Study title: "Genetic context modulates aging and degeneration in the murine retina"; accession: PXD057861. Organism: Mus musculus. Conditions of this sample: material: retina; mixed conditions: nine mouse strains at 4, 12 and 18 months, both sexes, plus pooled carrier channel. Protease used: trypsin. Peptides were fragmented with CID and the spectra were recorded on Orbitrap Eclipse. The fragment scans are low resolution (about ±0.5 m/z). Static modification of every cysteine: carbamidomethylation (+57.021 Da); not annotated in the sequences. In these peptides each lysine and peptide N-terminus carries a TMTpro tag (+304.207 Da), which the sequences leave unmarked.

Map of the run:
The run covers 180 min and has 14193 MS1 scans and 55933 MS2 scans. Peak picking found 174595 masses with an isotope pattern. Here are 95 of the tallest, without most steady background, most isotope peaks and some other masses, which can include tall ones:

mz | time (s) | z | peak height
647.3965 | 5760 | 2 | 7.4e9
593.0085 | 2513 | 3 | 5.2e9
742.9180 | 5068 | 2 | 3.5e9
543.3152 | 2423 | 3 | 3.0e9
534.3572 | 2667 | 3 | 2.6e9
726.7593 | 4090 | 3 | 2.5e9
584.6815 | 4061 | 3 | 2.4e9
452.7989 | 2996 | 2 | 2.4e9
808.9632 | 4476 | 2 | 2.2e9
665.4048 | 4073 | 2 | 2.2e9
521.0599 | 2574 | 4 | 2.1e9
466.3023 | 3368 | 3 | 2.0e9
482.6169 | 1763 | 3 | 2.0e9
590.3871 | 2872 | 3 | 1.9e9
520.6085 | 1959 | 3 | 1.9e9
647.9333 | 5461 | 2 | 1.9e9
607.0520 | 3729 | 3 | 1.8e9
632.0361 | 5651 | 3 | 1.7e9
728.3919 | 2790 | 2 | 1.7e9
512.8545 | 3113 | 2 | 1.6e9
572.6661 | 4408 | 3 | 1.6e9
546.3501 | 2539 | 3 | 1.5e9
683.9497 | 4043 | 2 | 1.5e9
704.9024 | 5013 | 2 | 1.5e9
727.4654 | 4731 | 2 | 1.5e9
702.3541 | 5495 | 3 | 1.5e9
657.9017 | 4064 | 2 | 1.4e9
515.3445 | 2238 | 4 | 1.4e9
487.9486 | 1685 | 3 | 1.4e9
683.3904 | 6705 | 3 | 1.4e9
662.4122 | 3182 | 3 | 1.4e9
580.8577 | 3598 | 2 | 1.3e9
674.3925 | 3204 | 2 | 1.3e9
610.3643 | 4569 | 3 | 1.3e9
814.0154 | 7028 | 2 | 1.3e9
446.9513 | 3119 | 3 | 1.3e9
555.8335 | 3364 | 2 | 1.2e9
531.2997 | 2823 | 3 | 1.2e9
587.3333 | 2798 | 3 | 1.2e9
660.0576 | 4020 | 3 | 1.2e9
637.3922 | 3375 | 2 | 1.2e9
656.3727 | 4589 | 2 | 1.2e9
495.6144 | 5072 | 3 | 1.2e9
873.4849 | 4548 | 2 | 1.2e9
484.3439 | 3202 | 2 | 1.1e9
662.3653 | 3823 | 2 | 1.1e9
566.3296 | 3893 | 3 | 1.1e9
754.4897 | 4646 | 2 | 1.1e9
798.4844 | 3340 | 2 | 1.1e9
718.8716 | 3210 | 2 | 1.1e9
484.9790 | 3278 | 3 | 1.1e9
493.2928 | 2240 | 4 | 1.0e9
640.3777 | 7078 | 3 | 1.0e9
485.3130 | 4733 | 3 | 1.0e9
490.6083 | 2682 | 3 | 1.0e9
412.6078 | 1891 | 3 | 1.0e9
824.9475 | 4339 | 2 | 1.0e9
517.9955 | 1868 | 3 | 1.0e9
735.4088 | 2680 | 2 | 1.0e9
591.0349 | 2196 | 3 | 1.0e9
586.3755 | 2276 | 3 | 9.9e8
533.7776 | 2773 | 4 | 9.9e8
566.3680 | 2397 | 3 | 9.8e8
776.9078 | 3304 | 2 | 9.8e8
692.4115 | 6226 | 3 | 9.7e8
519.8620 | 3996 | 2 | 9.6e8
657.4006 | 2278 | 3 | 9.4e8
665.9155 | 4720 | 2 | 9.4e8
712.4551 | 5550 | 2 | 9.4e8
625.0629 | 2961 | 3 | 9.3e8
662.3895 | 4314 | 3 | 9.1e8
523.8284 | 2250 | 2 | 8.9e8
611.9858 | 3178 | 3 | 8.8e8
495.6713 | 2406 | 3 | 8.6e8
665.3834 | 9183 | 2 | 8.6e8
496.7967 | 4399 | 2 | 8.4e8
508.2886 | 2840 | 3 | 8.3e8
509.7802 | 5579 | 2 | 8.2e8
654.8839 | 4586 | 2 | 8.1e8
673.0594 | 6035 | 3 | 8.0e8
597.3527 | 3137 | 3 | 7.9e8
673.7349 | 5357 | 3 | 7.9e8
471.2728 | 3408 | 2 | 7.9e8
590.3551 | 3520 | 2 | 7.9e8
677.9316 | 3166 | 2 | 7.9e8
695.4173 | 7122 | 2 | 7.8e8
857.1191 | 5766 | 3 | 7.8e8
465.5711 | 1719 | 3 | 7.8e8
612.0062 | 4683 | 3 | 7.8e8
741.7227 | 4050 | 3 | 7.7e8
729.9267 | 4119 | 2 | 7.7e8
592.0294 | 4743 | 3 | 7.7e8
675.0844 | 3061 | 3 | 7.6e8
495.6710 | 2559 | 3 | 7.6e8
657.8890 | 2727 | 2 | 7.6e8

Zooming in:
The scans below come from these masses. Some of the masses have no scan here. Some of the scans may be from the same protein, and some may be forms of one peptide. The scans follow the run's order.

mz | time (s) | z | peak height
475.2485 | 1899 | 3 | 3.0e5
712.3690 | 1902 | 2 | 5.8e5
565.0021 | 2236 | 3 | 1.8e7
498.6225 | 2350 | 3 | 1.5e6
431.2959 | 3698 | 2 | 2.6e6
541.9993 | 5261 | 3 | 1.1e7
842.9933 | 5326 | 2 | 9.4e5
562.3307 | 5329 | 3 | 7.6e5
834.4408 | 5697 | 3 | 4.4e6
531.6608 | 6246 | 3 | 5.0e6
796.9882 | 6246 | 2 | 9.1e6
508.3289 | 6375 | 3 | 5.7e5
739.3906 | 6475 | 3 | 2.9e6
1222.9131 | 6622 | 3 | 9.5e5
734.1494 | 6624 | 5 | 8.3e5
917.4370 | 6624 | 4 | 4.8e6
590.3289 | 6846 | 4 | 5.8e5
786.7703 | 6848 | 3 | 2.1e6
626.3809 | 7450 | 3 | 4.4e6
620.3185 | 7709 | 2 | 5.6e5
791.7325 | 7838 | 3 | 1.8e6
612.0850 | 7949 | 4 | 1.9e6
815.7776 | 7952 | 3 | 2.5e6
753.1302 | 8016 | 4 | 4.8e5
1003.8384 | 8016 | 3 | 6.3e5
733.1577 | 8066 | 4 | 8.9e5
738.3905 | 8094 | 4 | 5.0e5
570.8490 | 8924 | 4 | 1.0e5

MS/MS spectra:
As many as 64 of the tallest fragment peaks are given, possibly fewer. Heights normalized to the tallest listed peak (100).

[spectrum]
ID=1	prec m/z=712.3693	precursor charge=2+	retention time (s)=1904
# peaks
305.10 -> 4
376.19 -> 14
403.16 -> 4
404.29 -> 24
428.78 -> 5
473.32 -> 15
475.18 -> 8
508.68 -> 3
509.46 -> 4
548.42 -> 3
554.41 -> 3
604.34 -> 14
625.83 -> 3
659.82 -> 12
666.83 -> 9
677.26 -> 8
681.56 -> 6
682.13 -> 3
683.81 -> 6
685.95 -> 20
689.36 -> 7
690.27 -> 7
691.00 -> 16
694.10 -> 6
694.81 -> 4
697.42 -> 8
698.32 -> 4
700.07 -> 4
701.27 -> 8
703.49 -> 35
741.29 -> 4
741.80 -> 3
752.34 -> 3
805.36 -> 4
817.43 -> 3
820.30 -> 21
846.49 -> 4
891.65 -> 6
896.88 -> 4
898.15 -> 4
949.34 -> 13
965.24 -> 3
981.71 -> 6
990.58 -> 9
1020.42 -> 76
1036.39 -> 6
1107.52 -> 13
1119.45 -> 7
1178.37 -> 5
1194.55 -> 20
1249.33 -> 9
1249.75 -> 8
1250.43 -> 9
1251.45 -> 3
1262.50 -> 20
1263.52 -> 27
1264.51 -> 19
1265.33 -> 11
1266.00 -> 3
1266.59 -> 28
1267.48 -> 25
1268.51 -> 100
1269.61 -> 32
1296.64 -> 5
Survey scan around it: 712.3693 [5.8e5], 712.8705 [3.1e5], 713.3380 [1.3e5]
Call: VAENSCAAAAR
Confidence in the match: 0.99
Runners-up: none found
Protein: Testis-specific Y-encoded-like protein 4 (Tspyl4, Q8VD63)
Peaks accounted for: 820.30 -> y8+; 949.34 -> y9+ +E; 1020.42 -> y10+ +A; 404.29 -> b1+ +V; 604.34 -> b3+ +AE; 805.36 -> b5+ +NS; 1036.39 -> b7+ +CA; 1107.52 -> b8+ +A; 689.36 -> y7-NH3+; 701.27 -> b4-NH3+; 376.19 -> a1+; 703.49 -> prec-H2O++

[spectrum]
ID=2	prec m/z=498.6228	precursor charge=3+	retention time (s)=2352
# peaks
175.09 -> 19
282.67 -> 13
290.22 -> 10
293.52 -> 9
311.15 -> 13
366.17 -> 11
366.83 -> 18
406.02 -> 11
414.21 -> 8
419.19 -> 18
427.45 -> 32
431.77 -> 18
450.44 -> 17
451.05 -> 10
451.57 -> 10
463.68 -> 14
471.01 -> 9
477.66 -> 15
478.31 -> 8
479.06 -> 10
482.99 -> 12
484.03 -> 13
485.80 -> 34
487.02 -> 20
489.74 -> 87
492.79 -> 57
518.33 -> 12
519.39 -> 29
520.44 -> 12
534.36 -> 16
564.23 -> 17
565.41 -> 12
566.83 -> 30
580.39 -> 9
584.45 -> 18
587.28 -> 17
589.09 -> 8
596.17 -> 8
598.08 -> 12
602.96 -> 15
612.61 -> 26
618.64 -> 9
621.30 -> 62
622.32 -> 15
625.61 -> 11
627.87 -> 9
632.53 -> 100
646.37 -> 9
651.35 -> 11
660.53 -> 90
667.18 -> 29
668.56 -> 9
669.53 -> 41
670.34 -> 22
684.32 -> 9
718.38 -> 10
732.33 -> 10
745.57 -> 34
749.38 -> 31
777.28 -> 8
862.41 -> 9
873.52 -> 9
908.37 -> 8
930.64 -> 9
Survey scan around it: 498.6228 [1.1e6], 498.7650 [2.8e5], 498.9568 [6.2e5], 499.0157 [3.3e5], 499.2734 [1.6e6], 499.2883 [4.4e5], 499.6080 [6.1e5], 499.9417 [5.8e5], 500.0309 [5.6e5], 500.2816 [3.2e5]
Call: TLLLQGHHDR
Confidence in the match: 0.99
Runners-up: none found
Protein: WD repeat and FYVE domain-containing protein 1 (Wdfy1, E9Q4P1)
Peaks accounted for: 175.09 -> y1+ +R; 290.22 -> y2+ +D; 564.23 -> y4+ +HH; 621.30 -> y5+ +G; 311.15 -> y5++; 749.38 -> y6+ +Q; 862.41 -> y7+ +L; 431.77 -> y7++; 519.39 -> b2+ +TL; 632.53 -> b3+ +L; 745.57 -> b4+ +L; 873.52 -> b5+ +Q; 930.64 -> b6+ +G; 534.36 -> b7++ +H; 602.96 -> b8++ +H; 660.53 -> b9++ +D; 492.79 -> prec-H2O+++; 520.44 -> b2+ M+1; 622.32 -> y5+ M+1

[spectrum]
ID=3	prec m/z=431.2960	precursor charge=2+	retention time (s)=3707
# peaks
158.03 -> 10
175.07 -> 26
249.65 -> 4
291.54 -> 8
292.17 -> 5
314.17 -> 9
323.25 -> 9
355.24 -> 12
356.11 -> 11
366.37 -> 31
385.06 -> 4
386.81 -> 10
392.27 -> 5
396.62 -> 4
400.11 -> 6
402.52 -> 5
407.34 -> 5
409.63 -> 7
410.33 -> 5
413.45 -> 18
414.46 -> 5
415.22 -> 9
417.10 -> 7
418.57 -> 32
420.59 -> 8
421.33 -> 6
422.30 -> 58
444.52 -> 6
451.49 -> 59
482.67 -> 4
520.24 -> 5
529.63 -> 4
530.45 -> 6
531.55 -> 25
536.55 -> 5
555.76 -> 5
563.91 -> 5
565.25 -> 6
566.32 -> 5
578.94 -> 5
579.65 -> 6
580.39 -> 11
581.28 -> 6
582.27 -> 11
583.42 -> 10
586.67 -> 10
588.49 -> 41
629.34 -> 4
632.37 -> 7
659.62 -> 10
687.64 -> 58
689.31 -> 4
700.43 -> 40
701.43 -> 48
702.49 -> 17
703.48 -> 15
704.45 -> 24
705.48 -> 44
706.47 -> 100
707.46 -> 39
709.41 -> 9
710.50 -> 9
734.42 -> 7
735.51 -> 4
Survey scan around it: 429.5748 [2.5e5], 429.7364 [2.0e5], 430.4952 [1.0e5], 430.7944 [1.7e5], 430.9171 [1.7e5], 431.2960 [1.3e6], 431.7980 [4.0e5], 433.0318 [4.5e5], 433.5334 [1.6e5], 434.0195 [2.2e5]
Call: no reliable match

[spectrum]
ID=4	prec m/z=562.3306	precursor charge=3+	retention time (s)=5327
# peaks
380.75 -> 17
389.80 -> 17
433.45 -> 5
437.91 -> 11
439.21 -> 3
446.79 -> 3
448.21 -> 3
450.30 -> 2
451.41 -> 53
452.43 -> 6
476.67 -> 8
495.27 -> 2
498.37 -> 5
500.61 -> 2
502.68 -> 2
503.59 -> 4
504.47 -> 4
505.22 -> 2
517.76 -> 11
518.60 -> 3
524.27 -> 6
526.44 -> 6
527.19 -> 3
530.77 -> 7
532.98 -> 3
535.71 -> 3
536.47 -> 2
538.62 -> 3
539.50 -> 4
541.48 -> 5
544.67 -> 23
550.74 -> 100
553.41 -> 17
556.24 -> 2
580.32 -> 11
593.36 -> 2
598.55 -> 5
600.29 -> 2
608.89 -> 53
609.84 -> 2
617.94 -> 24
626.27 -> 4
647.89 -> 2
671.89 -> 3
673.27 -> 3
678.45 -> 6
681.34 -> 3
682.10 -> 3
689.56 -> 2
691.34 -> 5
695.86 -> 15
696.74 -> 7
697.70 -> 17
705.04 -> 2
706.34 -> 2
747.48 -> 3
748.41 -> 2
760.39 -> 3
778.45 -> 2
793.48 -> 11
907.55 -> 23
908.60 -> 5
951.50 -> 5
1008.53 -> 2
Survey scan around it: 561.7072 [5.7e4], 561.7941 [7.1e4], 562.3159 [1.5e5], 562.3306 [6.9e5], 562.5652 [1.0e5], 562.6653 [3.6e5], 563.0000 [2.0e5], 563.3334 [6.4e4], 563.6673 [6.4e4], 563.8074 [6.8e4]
Call: FLIDNPTEK
Confidence in the match: 0.99
Runners-up: none found
Protein: Cleavage and polyadenylation specificity factor subunit 2 (Cpsf2, O35218)
Peaks accounted for: 451.41 -> y1+ +K; 580.32 -> y2+ +E; 681.34 -> y3+ +T; 778.45 -> y4+ +P; 389.80 -> y4++; 446.79 -> y5++ +N; 678.45 -> b3+ +FLI; 793.48 -> b4+ +D; 907.55 -> b5+ +N; 553.41 -> b7++ +PT; 380.75 -> y4-H2O++; 437.91 -> y5-H2O++; 908.60 -> b5+ M+1

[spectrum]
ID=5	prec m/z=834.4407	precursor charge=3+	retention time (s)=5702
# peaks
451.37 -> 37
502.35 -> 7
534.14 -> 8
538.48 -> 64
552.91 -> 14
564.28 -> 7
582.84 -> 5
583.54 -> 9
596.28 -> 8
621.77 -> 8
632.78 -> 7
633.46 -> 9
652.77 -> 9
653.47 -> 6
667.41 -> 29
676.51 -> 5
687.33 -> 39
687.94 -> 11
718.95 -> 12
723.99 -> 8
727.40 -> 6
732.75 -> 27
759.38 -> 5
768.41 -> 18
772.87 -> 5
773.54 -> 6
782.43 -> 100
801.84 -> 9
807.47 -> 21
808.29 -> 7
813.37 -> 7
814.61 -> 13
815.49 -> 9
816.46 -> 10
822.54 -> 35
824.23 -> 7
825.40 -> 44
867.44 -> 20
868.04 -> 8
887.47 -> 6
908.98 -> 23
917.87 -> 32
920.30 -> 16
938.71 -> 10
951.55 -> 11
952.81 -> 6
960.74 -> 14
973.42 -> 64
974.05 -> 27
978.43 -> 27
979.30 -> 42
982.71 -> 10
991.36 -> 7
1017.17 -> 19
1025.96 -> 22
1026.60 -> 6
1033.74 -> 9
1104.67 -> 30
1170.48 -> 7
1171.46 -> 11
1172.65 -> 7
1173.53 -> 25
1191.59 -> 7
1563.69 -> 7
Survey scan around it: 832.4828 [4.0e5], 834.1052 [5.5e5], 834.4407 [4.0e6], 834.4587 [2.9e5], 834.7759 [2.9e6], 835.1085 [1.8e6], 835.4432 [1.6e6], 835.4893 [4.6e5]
Call: NLADEDAASCLVLGTESK
Confidence in the match: 0.99
Runners-up: none found
Protein: BBSome complex member BBS1 (Bbs1, Q3V3N7)
Peaks accounted for: 451.37 -> y1+ +K; 538.48 -> y2+ +S; 667.41 -> y3+ +E; 768.41 -> y4+ +T; 825.40 -> y5+ +G; 938.71 -> y6+ +L; 1104.67 -> b8+; 552.91 -> b8++; 1191.59 -> b9+ +S; 596.28 -> b9++; 676.51 -> b10++ +C; 732.75 -> b11++ +L; 1563.69 -> b12+ +V; 782.43 -> b12++; 867.44 -> b14++ +LG; 917.87 -> b15++ +T; 982.71 -> b16++ +E; 1025.96 -> b17++ +S; 807.47 -> y5-H2O+; 1173.53 -> b9-H2O+; 723.99 -> b11-H2O++; 773.54 -> b12-H2O++; 908.98 -> b15-H2O++; 973.42 -> b16-H2O++; 1017.17 -> b17-H2O++; 1033.74 -> b7+ or y17-NH3++; 808.29 -> y5-H2O+ M+1

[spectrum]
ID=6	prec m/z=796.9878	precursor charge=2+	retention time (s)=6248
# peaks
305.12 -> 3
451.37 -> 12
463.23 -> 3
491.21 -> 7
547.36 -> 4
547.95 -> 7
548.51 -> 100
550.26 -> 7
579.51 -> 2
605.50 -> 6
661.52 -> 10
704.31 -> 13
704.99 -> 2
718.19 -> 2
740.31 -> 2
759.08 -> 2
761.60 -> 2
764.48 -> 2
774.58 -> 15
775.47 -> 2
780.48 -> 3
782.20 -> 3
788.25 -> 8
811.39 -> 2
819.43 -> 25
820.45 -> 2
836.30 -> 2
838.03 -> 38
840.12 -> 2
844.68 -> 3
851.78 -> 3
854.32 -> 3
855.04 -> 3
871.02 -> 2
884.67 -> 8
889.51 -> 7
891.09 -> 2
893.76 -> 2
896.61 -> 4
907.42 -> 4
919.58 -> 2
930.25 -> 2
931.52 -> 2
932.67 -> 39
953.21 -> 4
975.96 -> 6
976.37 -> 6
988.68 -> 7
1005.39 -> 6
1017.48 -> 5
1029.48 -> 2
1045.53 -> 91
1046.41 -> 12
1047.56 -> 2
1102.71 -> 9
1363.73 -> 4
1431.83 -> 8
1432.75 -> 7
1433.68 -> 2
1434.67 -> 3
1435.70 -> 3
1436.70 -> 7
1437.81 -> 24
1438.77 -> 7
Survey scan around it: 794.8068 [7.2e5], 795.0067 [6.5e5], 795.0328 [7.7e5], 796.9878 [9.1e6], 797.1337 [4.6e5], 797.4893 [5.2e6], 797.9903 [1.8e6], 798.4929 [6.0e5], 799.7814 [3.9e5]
Call: WNVDLIPK
Confidence in the match: 0.99
Runners-up: none found
Protein: Rab GDP dissociation inhibitor alpha (Gdi1, P50396) (or a close relative)
Peaks accounted for: 451.37 -> y1+ +K; 548.51 -> y2+ +P; 661.52 -> y3+ +I; 774.58 -> y4+ +L; 889.51 -> y5+ +D; 988.68 -> y6+ +V; 1102.71 -> y7+ +N; 491.21 -> b1+ +W; 605.50 -> b2+ +N; 704.31 -> b3+ +V; 819.43 -> b4+ +D; 932.67 -> b5+ +L; 1045.53 -> b6+ +I; 463.23 -> a1+; 775.47 -> y4+ M+1; 820.45 -> b4+ M+1; 1046.41 -> b6+ M+1

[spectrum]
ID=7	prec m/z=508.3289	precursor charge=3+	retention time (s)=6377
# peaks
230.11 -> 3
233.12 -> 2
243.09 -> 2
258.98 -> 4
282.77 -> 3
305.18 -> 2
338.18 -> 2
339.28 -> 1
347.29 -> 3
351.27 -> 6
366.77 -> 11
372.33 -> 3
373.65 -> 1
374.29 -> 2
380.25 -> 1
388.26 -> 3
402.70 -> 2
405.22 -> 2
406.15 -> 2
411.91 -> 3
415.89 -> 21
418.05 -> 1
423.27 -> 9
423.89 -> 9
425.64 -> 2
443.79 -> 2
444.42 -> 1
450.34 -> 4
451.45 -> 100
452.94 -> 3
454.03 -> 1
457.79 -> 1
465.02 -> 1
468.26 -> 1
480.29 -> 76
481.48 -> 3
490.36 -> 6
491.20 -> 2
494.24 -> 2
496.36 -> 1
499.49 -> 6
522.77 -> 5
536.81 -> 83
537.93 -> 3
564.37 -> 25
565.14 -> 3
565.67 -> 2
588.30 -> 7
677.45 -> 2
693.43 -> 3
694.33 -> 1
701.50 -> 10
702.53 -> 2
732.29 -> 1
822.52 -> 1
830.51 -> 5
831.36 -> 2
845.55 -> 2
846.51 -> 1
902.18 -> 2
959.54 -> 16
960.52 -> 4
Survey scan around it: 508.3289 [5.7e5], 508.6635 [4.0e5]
Call: LAVLEEIK
Confidence in the match: 0.90
Runners-up: none found
Protein: Processing of 1, ribonuclease P/MRP family, (S. cerevisiae) (Pop1, Q8K205)
Peaks accounted for: 451.45 -> y1+ +K; 564.37 -> y2+ +I; 282.77 -> y2++; 693.43 -> y3+ +E; 347.29 -> y3++; 411.91 -> y4++ +E; 588.30 -> b3+ +LAV; 701.50 -> b4+ +L; 351.27 -> b4++; 830.51 -> b5+ +E; 415.89 -> b5++; 959.54 -> b6+ +E; 480.29 -> b6++; 536.81 -> b7++ +I; 694.33 -> y3+ M+1; 702.53 -> b4+ M+1; 831.36 -> b5+ M+1; 960.52 -> b6+ M+1

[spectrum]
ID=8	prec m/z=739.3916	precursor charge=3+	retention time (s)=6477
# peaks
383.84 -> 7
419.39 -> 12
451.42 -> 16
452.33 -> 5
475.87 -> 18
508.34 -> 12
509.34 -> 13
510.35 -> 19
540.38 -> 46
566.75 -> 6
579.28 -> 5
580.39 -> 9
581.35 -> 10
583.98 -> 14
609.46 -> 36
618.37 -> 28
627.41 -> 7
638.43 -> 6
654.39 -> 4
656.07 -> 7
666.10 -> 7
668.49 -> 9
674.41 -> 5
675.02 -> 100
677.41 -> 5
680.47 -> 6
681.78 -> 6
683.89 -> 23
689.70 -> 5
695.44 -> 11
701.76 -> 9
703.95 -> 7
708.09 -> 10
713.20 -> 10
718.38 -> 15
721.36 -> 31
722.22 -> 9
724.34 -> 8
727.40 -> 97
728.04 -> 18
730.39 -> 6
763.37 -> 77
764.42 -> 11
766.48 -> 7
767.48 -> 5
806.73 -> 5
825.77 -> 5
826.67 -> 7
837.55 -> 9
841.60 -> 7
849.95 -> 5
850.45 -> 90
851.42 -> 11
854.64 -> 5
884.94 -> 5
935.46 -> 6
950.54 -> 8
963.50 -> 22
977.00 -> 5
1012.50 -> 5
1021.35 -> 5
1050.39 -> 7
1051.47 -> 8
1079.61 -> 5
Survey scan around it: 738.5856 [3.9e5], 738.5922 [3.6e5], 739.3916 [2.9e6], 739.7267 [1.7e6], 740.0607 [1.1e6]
Call: AYVQALESSLSPMSTTAR
Confidence in the match: 0.99
Runners-up: none found
Protein: BBSome complex member BBS1 (Bbs1, Q3V3N7)
Peaks accounted for: 763.37 -> y7+; 850.45 -> y8+ +S; 963.50 -> y9+ +L; 1050.39 -> y10+ +S; 638.43 -> b3+ +AYV; 766.48 -> b4+ +Q; 837.55 -> b5+ +A; 419.39 -> b5++; 950.54 -> b6+ +L; 1079.61 -> b7+ +E; 540.38 -> b7++; 583.98 -> b8++ +S; 627.41 -> b9++ +S; 683.89 -> b10++ +L; 727.40 -> b11++ +S; 841.60 -> b13++ +PM; 884.94 -> b14++ +S; 935.46 -> b15++ +T; 618.37 -> b9-H2O++; 675.02 -> b10-H2O++; 718.38 -> b11-H2O++; 764.42 -> y7+ M+1; 851.42 -> y8+ M+1

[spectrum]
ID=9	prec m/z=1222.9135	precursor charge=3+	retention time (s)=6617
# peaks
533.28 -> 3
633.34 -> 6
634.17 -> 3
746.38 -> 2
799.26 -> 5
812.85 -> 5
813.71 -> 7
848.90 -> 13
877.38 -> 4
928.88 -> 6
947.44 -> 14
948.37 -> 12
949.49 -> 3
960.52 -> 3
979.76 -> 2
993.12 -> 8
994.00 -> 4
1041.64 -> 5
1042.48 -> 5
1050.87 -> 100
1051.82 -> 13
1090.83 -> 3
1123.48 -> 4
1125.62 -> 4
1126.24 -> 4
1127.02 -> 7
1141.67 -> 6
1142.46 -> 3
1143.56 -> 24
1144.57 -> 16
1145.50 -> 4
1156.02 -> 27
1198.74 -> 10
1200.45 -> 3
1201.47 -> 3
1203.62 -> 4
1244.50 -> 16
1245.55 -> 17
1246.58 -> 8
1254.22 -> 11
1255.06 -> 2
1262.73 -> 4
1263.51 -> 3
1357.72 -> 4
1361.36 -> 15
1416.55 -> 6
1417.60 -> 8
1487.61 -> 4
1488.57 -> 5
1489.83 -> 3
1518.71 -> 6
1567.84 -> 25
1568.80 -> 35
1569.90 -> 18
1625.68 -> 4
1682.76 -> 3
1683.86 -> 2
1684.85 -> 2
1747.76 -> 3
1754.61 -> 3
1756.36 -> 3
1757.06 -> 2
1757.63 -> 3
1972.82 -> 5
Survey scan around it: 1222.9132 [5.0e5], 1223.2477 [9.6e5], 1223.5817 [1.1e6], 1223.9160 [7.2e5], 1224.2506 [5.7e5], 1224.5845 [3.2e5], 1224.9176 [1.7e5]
Call: AAADLMTYCDAHACEDPLITPVPTSENPFR
Confidence in the match: 0.99
Runners-up: none found
Protein: Guanine nucleotide-binding protein G(I)/G(S)/G(O) subunit gamma-3 (Gng3, P63216)
Peaks accounted for: 533.28 -> y4+; 947.44 -> y8+; 1143.56 -> y10+ +PV; 1244.50 -> y11+ +T; 1357.72 -> y12+ +I; 1567.84 -> y14+ +PL; 1682.76 -> y15+ +D; 1126.24 -> y20++; 633.34 -> b4+; 746.38 -> b5+ +L; 877.38 -> b6+ +M; 1141.67 -> b8+ +TY; 1416.55 -> b10+ +CD; 1487.61 -> b11+ +A; 812.85 -> b12++ +H; 993.12 -> b15++ +ACE; 1262.73 -> b20++; 1125.62 -> y10-H2O+; 960.52 -> b7-H2O+; 1123.48 -> b8-H2O+; 1050.87 -> b16++ or y27+++; 634.17 -> b4+ M+1; 1144.57 -> y10+ M+1; 1683.86 -> y15+ M+1

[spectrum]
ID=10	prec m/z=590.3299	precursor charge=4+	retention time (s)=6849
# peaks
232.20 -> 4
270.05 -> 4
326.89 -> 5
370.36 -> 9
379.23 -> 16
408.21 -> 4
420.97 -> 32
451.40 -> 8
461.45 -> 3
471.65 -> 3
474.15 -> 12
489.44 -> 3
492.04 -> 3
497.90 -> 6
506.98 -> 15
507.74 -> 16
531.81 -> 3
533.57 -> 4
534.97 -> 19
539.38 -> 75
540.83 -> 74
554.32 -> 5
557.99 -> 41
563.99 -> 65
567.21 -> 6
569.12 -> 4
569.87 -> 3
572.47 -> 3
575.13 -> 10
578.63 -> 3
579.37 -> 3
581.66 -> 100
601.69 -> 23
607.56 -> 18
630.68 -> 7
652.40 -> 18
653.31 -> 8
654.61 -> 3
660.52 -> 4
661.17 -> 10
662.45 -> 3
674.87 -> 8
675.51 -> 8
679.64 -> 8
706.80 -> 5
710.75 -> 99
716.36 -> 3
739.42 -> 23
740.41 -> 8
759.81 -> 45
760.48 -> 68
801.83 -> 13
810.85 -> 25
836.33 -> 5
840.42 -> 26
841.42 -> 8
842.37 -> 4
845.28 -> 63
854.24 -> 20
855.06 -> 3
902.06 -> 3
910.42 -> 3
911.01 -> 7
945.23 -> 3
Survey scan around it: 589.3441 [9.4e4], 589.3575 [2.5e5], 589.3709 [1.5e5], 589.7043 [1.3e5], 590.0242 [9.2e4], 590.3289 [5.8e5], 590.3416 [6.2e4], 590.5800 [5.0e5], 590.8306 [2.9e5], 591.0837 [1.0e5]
Call: ALLNVIHAPDAVTSLCFGR
Confidence in the match: 0.99
Runners-up: none found
Protein: BBSome complex member BBS1 (Bbs1, Q3V3N7)
Peaks accounted for: 232.20 -> y2+ +GR; 379.23 -> y3+ +F; 539.38 -> y4+ +C; 652.40 -> y5+ +L; 739.42 -> y6+ +S; 370.36 -> y6++; 840.42 -> y7+ +T; 420.97 -> y7++; 489.44 -> b2+ +AL; 674.87 -> b10++; 710.75 -> b11++ +A; 759.81 -> b12++ +V; 810.85 -> b13++ +T; 854.24 -> b14++ +S; 845.28 -> b14-H2O++; 653.31 -> y5+ M+1; 740.41 -> y6+ M+1; 841.42 -> y7+ M+1

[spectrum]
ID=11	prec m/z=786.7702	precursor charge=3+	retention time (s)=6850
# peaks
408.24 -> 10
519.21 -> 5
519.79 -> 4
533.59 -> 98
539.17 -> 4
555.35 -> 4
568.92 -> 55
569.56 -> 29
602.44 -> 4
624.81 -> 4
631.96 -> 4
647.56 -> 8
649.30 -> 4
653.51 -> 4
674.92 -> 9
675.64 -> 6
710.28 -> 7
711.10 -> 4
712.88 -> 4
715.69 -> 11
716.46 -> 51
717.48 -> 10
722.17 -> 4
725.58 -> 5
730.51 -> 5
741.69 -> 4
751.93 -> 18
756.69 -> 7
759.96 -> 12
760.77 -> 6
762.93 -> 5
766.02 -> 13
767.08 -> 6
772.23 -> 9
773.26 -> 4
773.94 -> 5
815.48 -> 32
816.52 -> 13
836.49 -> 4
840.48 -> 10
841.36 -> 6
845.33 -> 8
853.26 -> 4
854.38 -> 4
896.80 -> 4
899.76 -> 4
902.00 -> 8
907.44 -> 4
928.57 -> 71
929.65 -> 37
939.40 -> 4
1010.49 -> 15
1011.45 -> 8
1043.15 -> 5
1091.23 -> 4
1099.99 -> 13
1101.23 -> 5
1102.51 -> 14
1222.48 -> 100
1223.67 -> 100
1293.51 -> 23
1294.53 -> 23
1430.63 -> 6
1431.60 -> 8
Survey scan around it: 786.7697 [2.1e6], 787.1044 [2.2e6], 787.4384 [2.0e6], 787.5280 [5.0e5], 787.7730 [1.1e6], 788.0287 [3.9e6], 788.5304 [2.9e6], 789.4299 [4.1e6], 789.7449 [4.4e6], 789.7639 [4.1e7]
Same neutral mass as scan 10, in a different charge state and at about the same time. Recurring here: scan 10's b10++, b11++, b12++, y4+ and y7+.
Call: ALLNVIHAPDAVTSLCFGR
Confidence in the match: 0.99
Runners-up: none found
Protein: BBSome complex member BBS1 (Bbs1, Q3V3N7)
Peaks accounted for: 539.17 -> y4+; 840.48 -> y7+ +TSL; 939.40 -> y8+ +V; 1010.49 -> y9+ +A; 1222.48 -> y11+ +PD; 1293.51 -> y12+ +A; 647.56 -> y12++; 1430.63 -> y13+ +H; 715.69 -> y13++; 772.23 -> y14++ +I; 602.44 -> b3+ +ALL; 716.46 -> b4+ +N; 815.48 -> b5+ +V; 408.24 -> b5++; 928.57 -> b6+ +I; 533.59 -> b7++ +H; 568.92 -> b8++ +A; 674.92 -> b10++ +PD; 710.28 -> b11++ +A; 759.96 -> b12++ +V; 717.48 -> b4+ M+1; 816.52 -> b5+ M+1; 841.36 -> y7+ M+1; 929.65 -> b6+ M+1; 1011.45 -> y9+ M+1

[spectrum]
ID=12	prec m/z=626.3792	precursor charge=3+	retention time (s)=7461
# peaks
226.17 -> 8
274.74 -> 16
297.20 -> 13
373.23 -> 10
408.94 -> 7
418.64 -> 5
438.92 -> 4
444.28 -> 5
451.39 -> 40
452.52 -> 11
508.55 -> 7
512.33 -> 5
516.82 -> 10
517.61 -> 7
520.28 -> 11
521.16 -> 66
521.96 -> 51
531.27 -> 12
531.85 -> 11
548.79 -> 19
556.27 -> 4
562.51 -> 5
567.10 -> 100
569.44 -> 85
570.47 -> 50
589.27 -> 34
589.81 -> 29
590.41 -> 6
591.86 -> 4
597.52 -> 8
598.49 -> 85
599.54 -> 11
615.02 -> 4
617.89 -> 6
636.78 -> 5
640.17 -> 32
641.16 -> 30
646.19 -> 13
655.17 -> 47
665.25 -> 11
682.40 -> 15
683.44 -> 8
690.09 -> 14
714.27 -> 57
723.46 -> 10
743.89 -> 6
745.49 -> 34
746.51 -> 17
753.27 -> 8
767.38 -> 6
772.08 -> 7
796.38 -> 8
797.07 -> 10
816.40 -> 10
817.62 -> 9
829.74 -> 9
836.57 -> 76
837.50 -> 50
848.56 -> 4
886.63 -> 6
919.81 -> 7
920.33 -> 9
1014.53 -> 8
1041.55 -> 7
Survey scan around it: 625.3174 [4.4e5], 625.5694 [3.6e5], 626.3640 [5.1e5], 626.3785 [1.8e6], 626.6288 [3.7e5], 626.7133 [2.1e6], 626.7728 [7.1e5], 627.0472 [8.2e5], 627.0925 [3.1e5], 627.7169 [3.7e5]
Call: ALYALPQAFFK
Confidence in the match: 0.99
Runners-up: none found
Protein: BBSome complex member BBS1 (Bbs1, Q3V3N7)
Peaks accounted for: 451.39 -> y1+ +K; 226.17 -> y1++; 598.49 -> y2+ +F; 745.49 -> y3+ +F; 373.23 -> y3++; 816.40 -> y4+ +A; 408.94 -> y4++; 1041.55 -> y6+ +PQ; 521.16 -> y6++; 723.46 -> b4+; 836.57 -> b5+ +L; 531.27 -> b7++ +PQ; 567.10 -> b8++ +A; 640.17 -> b9++ +F; 714.27 -> b10++ +F; 452.52 -> y1+ M+1; 599.54 -> y2+ M+1; 746.51 -> y3+ M+1; 837.50 -> b5+ M+1

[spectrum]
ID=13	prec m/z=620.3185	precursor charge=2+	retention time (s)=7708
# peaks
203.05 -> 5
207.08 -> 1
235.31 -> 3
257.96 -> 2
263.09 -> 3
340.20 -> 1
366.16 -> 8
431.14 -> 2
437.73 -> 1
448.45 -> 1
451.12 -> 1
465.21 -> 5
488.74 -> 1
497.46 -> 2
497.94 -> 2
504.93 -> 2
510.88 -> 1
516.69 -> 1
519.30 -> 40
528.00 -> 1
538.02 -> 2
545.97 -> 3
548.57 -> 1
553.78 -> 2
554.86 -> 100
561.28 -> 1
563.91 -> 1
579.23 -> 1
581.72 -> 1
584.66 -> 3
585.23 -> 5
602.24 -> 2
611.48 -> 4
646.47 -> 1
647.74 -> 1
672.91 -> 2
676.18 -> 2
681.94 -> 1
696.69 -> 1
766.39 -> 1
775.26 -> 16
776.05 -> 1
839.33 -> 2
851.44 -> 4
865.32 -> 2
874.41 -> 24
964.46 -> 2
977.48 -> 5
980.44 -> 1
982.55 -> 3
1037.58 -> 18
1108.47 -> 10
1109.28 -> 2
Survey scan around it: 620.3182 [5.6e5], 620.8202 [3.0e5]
Call: no peptide assigned

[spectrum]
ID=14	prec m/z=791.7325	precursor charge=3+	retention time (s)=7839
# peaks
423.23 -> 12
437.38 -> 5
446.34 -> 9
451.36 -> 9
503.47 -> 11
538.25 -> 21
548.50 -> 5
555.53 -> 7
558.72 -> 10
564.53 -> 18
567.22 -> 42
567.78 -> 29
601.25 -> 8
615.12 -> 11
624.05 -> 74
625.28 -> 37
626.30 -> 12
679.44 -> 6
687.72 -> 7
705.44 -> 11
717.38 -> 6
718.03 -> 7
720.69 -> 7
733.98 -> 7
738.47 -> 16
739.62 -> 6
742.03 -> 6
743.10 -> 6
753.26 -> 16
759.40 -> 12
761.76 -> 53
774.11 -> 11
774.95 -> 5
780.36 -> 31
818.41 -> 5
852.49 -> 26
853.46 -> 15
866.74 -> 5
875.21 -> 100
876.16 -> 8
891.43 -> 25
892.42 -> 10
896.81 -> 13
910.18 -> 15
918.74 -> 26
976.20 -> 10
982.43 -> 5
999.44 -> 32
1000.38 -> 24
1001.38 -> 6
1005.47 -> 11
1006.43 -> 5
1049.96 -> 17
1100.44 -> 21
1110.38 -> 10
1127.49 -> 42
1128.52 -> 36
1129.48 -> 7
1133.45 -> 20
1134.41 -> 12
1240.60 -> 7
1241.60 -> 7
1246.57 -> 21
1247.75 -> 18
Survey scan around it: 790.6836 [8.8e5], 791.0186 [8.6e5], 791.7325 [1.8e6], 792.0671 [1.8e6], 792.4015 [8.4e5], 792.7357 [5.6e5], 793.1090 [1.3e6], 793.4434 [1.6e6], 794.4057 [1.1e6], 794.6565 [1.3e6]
Call: LDDGWNQIQFNLSDFTR
Confidence in the match: 0.99
Runners-up: none found
Protein: Cilia- and flagella-associated protein 20 (Cfap20, Q8BTU1)
Peaks accounted for: 423.23 -> y3+ +FTR; 538.25 -> y4+ +D; 625.28 -> y5+ +S; 738.47 -> y6+ +L; 852.49 -> y7+ +N; 999.44 -> y8+ +F; 1127.49 -> y9+ +Q; 564.53 -> y9++; 1240.60 -> y10+ +I; 742.03 -> y12++ +NQ; 705.44 -> b4+; 891.43 -> b5+ +W; 446.34 -> b5++; 1005.47 -> b6+ +N; 1133.45 -> b7+ +Q; 567.22 -> b7++; 1246.57 -> b8+ +I; 624.05 -> b8++; 761.76 -> b10++ +QF; 818.41 -> b11++ +N; 875.21 -> b12++ +L; 918.74 -> b13++ +S; 976.20 -> b14++ +D; 1049.96 -> b15++ +F; 982.43 -> y8-NH3+; 626.30 -> y5+ M+1; 739.62 -> y6+ M+1; 853.46 -> y7+ M+1; 892.42 -> b5+ M+1; 1000.38 -> y8+ M+1; 1006.43 -> b6+ M+1; 1128.52 -> y9+ M+1; 1134.41 -> b7+ M+1; 1241.60 -> y10+ M+1; 1247.75 -> b8+ M+1

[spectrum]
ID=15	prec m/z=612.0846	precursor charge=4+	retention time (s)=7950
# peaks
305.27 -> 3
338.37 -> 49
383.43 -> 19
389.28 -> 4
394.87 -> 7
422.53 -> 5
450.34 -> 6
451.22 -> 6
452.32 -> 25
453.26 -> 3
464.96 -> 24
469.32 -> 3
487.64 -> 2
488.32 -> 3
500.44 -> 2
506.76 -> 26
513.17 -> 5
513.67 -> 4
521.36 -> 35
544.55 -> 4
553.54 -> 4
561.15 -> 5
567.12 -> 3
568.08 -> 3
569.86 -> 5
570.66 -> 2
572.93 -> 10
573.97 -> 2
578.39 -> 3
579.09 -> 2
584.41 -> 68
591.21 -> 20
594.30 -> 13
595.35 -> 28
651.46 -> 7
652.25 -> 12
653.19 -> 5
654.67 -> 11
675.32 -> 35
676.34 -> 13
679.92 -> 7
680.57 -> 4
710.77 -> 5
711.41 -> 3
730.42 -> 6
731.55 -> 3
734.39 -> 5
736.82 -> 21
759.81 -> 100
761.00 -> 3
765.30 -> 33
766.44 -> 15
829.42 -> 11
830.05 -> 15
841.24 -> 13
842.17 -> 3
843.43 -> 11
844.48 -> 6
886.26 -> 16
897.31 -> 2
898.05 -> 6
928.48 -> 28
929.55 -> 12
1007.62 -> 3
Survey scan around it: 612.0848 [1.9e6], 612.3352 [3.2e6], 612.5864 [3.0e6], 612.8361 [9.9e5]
Call: SPYLYPLYGLGELPQGFAR
Confidence in the match: 0.99
Runners-up: none found
Protein: Rab GDP dissociation inhibitor alpha (Gdi1, P50396) (or a close relative)
Peaks accounted for: 578.39 -> y5+; 675.32 -> y6+ +P; 338.37 -> y6++; 572.93 -> y11++; 654.67 -> y12++ +Y; 759.81 -> y14++ +PL; 841.24 -> y15++ +Y; 652.25 -> b3+ +SPY; 383.43 -> b4++ +L; 928.48 -> b5+ +Y; 464.96 -> b5++; 679.92 -> b9++; 736.82 -> b10++ +L; 829.42 -> b12++ +GE; 886.26 -> b13++ +L; 765.30 -> b4+ or b11++; 653.19 -> b3+ M+1; 676.34 -> y6+ M+1; 929.55 -> b5+ M+1

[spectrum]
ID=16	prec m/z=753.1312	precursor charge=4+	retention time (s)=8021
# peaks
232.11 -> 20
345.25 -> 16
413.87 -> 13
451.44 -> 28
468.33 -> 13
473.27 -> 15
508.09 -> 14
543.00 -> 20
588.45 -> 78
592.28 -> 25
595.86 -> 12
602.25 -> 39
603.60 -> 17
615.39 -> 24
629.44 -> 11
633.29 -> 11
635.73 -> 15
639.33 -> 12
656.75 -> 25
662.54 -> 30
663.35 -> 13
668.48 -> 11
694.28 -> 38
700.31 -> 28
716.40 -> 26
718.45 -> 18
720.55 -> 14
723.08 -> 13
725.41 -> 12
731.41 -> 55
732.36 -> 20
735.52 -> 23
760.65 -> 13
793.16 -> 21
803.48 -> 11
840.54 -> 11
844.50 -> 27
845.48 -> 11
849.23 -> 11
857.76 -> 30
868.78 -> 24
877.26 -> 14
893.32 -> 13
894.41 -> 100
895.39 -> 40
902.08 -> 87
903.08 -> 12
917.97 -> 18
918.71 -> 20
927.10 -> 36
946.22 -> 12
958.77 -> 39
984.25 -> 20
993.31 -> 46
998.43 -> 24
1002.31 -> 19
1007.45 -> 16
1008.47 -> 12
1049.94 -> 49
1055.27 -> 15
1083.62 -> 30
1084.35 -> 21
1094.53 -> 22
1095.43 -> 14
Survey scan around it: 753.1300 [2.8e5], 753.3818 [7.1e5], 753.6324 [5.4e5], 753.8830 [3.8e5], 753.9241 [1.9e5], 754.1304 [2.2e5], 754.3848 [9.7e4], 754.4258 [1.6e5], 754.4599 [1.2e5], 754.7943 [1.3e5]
Call: YFTQGNCVNLTEALSLYEEQLGR
Confidence in the match: 0.99
Runners-up: none found
Protein: Spermine synthase (Sms, P97355)
Peaks accounted for: 232.11 -> y2+ +GR; 345.25 -> y3+ +L; 473.27 -> y4+ +Q; 602.25 -> y5+ +E; 731.41 -> y6+ +E; 894.41 -> y7+ +Y; 1007.45 -> y8+ +L; 1094.53 -> y9+ +S; 868.78 -> y15++; 917.97 -> y16++ +V; 1055.27 -> y18++ +NC; 1083.62 -> y19++ +G; 468.33 -> b1+ +Y; 615.39 -> b2+ +F; 716.40 -> b3+ +T; 844.50 -> b4+ +Q; 588.45 -> b7++ +GNC; 902.08 -> b13++; 958.77 -> b14++ +L; 998.43 -> y17++ or b6-NH3+; 732.36 -> y6+ M+1; 845.48 -> b4+ M+1; 895.39 -> y7+ M+1; 1008.47 -> y8+ M+1; 1095.43 -> y9+ M+1

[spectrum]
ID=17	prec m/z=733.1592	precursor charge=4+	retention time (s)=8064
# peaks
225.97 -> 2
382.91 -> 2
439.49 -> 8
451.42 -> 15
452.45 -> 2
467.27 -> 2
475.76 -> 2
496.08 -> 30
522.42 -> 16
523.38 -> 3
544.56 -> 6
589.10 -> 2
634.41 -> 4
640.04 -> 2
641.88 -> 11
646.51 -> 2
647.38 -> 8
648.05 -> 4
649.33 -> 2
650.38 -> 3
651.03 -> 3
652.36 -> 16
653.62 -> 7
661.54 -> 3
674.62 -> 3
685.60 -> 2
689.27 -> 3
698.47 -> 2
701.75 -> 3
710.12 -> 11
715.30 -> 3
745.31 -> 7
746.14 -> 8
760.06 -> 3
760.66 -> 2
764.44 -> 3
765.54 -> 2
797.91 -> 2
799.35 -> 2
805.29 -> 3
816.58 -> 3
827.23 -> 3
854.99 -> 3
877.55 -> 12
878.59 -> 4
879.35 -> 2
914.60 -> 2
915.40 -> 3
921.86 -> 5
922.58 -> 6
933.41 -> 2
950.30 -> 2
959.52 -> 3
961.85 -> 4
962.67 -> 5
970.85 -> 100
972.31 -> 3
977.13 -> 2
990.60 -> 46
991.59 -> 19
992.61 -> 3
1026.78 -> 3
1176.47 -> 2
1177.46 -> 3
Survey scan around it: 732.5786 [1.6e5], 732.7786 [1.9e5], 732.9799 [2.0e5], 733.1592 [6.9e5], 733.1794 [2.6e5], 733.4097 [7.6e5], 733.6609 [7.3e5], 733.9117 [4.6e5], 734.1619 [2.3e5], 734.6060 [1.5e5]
Call: FSLPQLPPNPLEQDVWNQAK
Confidence in the match: 0.99
Runners-up: none found
Protein: BBSome complex member BBS1 (Bbs1, Q3V3N7)
Peaks accounted for: 451.42 -> y1+ +K; 522.42 -> y2+ +A; 650.38 -> y3+ +Q; 764.44 -> y4+ +N; 382.91 -> y4++; 816.58 -> y11++; 970.85 -> y14++ +PPN; 652.36 -> b3+ +FSL; 877.55 -> b5+ +PQ; 439.49 -> b5++; 496.08 -> b6++ +L; 634.41 -> b3-H2O+; 746.14 -> b11-H2O++; 990.60 -> b6+ or b15++; 523.38 -> y2+ M+1; 765.54 -> y4+ M+1; 878.59 -> b5+ M+1

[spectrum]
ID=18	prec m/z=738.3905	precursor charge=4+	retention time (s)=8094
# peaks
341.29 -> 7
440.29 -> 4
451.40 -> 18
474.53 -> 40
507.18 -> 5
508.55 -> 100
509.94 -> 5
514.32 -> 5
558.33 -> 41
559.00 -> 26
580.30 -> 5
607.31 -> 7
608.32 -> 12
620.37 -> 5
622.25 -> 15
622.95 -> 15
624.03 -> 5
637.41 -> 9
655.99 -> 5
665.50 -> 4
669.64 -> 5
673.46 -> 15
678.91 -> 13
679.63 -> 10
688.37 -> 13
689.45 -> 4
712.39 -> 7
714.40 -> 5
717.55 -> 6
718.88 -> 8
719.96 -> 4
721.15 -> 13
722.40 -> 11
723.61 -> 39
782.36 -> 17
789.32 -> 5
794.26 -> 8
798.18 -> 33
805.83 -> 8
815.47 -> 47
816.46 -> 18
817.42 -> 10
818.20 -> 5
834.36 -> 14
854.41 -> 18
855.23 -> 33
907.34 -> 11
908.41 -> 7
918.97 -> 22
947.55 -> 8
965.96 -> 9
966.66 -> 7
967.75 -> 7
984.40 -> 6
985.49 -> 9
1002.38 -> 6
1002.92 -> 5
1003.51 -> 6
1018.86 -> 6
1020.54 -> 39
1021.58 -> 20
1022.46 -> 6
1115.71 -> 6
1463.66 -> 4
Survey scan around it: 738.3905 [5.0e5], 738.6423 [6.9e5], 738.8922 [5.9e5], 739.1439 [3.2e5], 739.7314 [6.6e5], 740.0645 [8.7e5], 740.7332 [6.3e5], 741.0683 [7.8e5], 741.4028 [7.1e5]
Call: MRNQPSNVTLSSGFM[Oxidation]AERDGK as its M+1 isotope
Confidence in the match: 0.85
Runners-up: none found
Protein: Processing of 1, ribonuclease P/MRP family, (S. cerevisiae) (Pop1, Q8K205)
Peaks accounted for: 451.40 -> y1+ +K; 508.55 -> y2+ +G; 637.41 -> y8++; 966.66 -> y15++; 834.36 -> b4+; 509.94 -> b6++ +PS; 723.61 -> b10++; 688.37 -> b3-H2O+; 714.40 -> b10-H2O++

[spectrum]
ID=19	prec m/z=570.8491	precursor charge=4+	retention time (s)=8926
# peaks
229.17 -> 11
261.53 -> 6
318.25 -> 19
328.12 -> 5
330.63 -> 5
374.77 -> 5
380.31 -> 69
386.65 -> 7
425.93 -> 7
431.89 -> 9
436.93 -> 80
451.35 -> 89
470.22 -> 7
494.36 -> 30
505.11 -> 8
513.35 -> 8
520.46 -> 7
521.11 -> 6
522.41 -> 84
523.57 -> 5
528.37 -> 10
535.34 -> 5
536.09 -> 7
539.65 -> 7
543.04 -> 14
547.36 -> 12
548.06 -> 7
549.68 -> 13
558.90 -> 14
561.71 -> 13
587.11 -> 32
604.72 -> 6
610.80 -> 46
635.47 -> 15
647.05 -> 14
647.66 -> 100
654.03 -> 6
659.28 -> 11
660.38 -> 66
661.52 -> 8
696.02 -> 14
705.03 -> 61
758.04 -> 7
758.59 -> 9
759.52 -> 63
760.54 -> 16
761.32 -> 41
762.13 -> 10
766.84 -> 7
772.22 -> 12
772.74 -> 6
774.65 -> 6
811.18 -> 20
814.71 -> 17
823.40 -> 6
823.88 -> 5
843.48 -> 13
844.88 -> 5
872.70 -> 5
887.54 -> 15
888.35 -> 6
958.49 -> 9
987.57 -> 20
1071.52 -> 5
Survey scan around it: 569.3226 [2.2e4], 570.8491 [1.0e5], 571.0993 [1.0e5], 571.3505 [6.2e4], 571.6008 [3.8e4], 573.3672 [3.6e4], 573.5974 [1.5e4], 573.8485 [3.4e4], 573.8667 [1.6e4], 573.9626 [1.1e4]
Call: ELLVLDPEAFTILAK
Confidence in the match: 0.99
Runners-up: none found
Protein: BBSome complex member BBS1 (Bbs1, Q3V3N7)
Peaks accounted for: 451.35 -> y1+ +K; 522.41 -> y2+ +A; 635.47 -> y3+ +L; 318.25 -> y3++; 374.77 -> y4++ +I; 647.66 -> y9++; 705.03 -> y10++ +D; 761.32 -> y11++ +L; 811.18 -> y12++ +V; 547.36 -> b2+ +EL; 660.38 -> b3+ +L; 759.52 -> b4+ +V; 380.31 -> b4++; 872.70 -> b5+ +L; 436.93 -> b5++; 987.57 -> b6+ +D; 494.36 -> b6++; 543.04 -> b7++ +P; 823.40 -> b12++; 696.02 -> y10-H2O++; 758.04 -> b11-H2O++; 814.71 -> b12-H2O++; 523.57 -> y2+ M+1; 661.52 -> b3+ M+1; 760.54 -> b4+ M+1

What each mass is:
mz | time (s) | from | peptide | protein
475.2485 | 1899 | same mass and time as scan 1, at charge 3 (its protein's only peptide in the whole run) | VAENSCAAAAR | Tspyl4 (rests on one peptide)
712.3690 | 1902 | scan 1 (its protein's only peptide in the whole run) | VAENSCAAAAR | Tspyl4 (rests on one peptide)
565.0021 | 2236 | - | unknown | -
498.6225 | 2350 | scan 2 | TLLLQGHHDR | Wdfy1
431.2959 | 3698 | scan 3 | unknown | -
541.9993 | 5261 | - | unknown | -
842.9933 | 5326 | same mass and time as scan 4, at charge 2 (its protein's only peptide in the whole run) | FLIDNPTEK | Cpsf2 (rests on one peptide)
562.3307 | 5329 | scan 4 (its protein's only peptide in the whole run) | FLIDNPTEK | Cpsf2 (rests on one peptide)
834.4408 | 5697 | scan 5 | NLADEDAASCLVLGTESK | Bbs1
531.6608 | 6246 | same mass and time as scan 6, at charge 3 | WNVDLIPK | Gdi1 (or a close relative)
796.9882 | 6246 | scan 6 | WNVDLIPK | Gdi1 (or a close relative)
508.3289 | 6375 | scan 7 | LAVLEEIK | Pop1
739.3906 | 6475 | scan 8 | AYVQALESSLSPMSTTAR | Bbs1
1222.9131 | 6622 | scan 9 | AAADLMTYCDAHACEDPLITPVPTSENPFR | Gng3
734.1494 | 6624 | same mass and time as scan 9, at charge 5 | AAADLMTYCDAHACEDPLITPVPTSENPFR | Gng3
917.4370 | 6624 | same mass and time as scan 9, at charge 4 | AAADLMTYCDAHACEDPLITPVPTSENPFR | Gng3
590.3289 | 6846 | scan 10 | ALLNVIHAPDAVTSLCFGR | Bbs1
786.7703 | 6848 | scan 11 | ALLNVIHAPDAVTSLCFGR | Bbs1
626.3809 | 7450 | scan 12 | ALYALPQAFFK | Bbs1
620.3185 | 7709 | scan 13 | unknown | -
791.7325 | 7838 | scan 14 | LDDGWNQIQFNLSDFTR | Cfap20
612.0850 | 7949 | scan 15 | SPYLYPLYGLGELPQGFAR | Gdi1 (or a close relative)
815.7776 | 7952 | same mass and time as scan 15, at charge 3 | SPYLYPLYGLGELPQGFAR | Gdi1 (or a close relative)
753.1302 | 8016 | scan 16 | YFTQGNCVNLTEALSLYEEQLGR | Sms
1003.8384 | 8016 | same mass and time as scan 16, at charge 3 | YFTQGNCVNLTEALSLYEEQLGR | Sms
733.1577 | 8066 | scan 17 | FSLPQLPPNPLEQDVWNQAK | Bbs1
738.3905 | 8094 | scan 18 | MRNQPSNVTLSSGFM[Oxidation]AERDGK as its M+1 isotope | Pop1
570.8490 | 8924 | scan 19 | ELLVLDPEAFTILAK | Bbs1

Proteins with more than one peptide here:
- Scans 5, 8, 10, 11, 12, 17 and 19: 6 peptides of BBSome complex member BBS1 (Bbs1, Q3V3N7). These scans cover residues 124-143, 209-241, 362-380, 466-483 and 526-536 of its 593 residues.
- Scans 6 and 15: 2 peptides of Rab GDP dissociation inhibitor alpha (Gdi1, P50396). These scans cover residues 72-79 and 222-240 of its 447 residues. Each could also come from a close relative.
- Scans 7 and 18: 2 peptides of Processing of 1, ribonuclease P/MRP family, (S. cerevisiae) (Pop1, Q8K205). These scans cover residues 13-33 and 337-344 of its 1045 residues.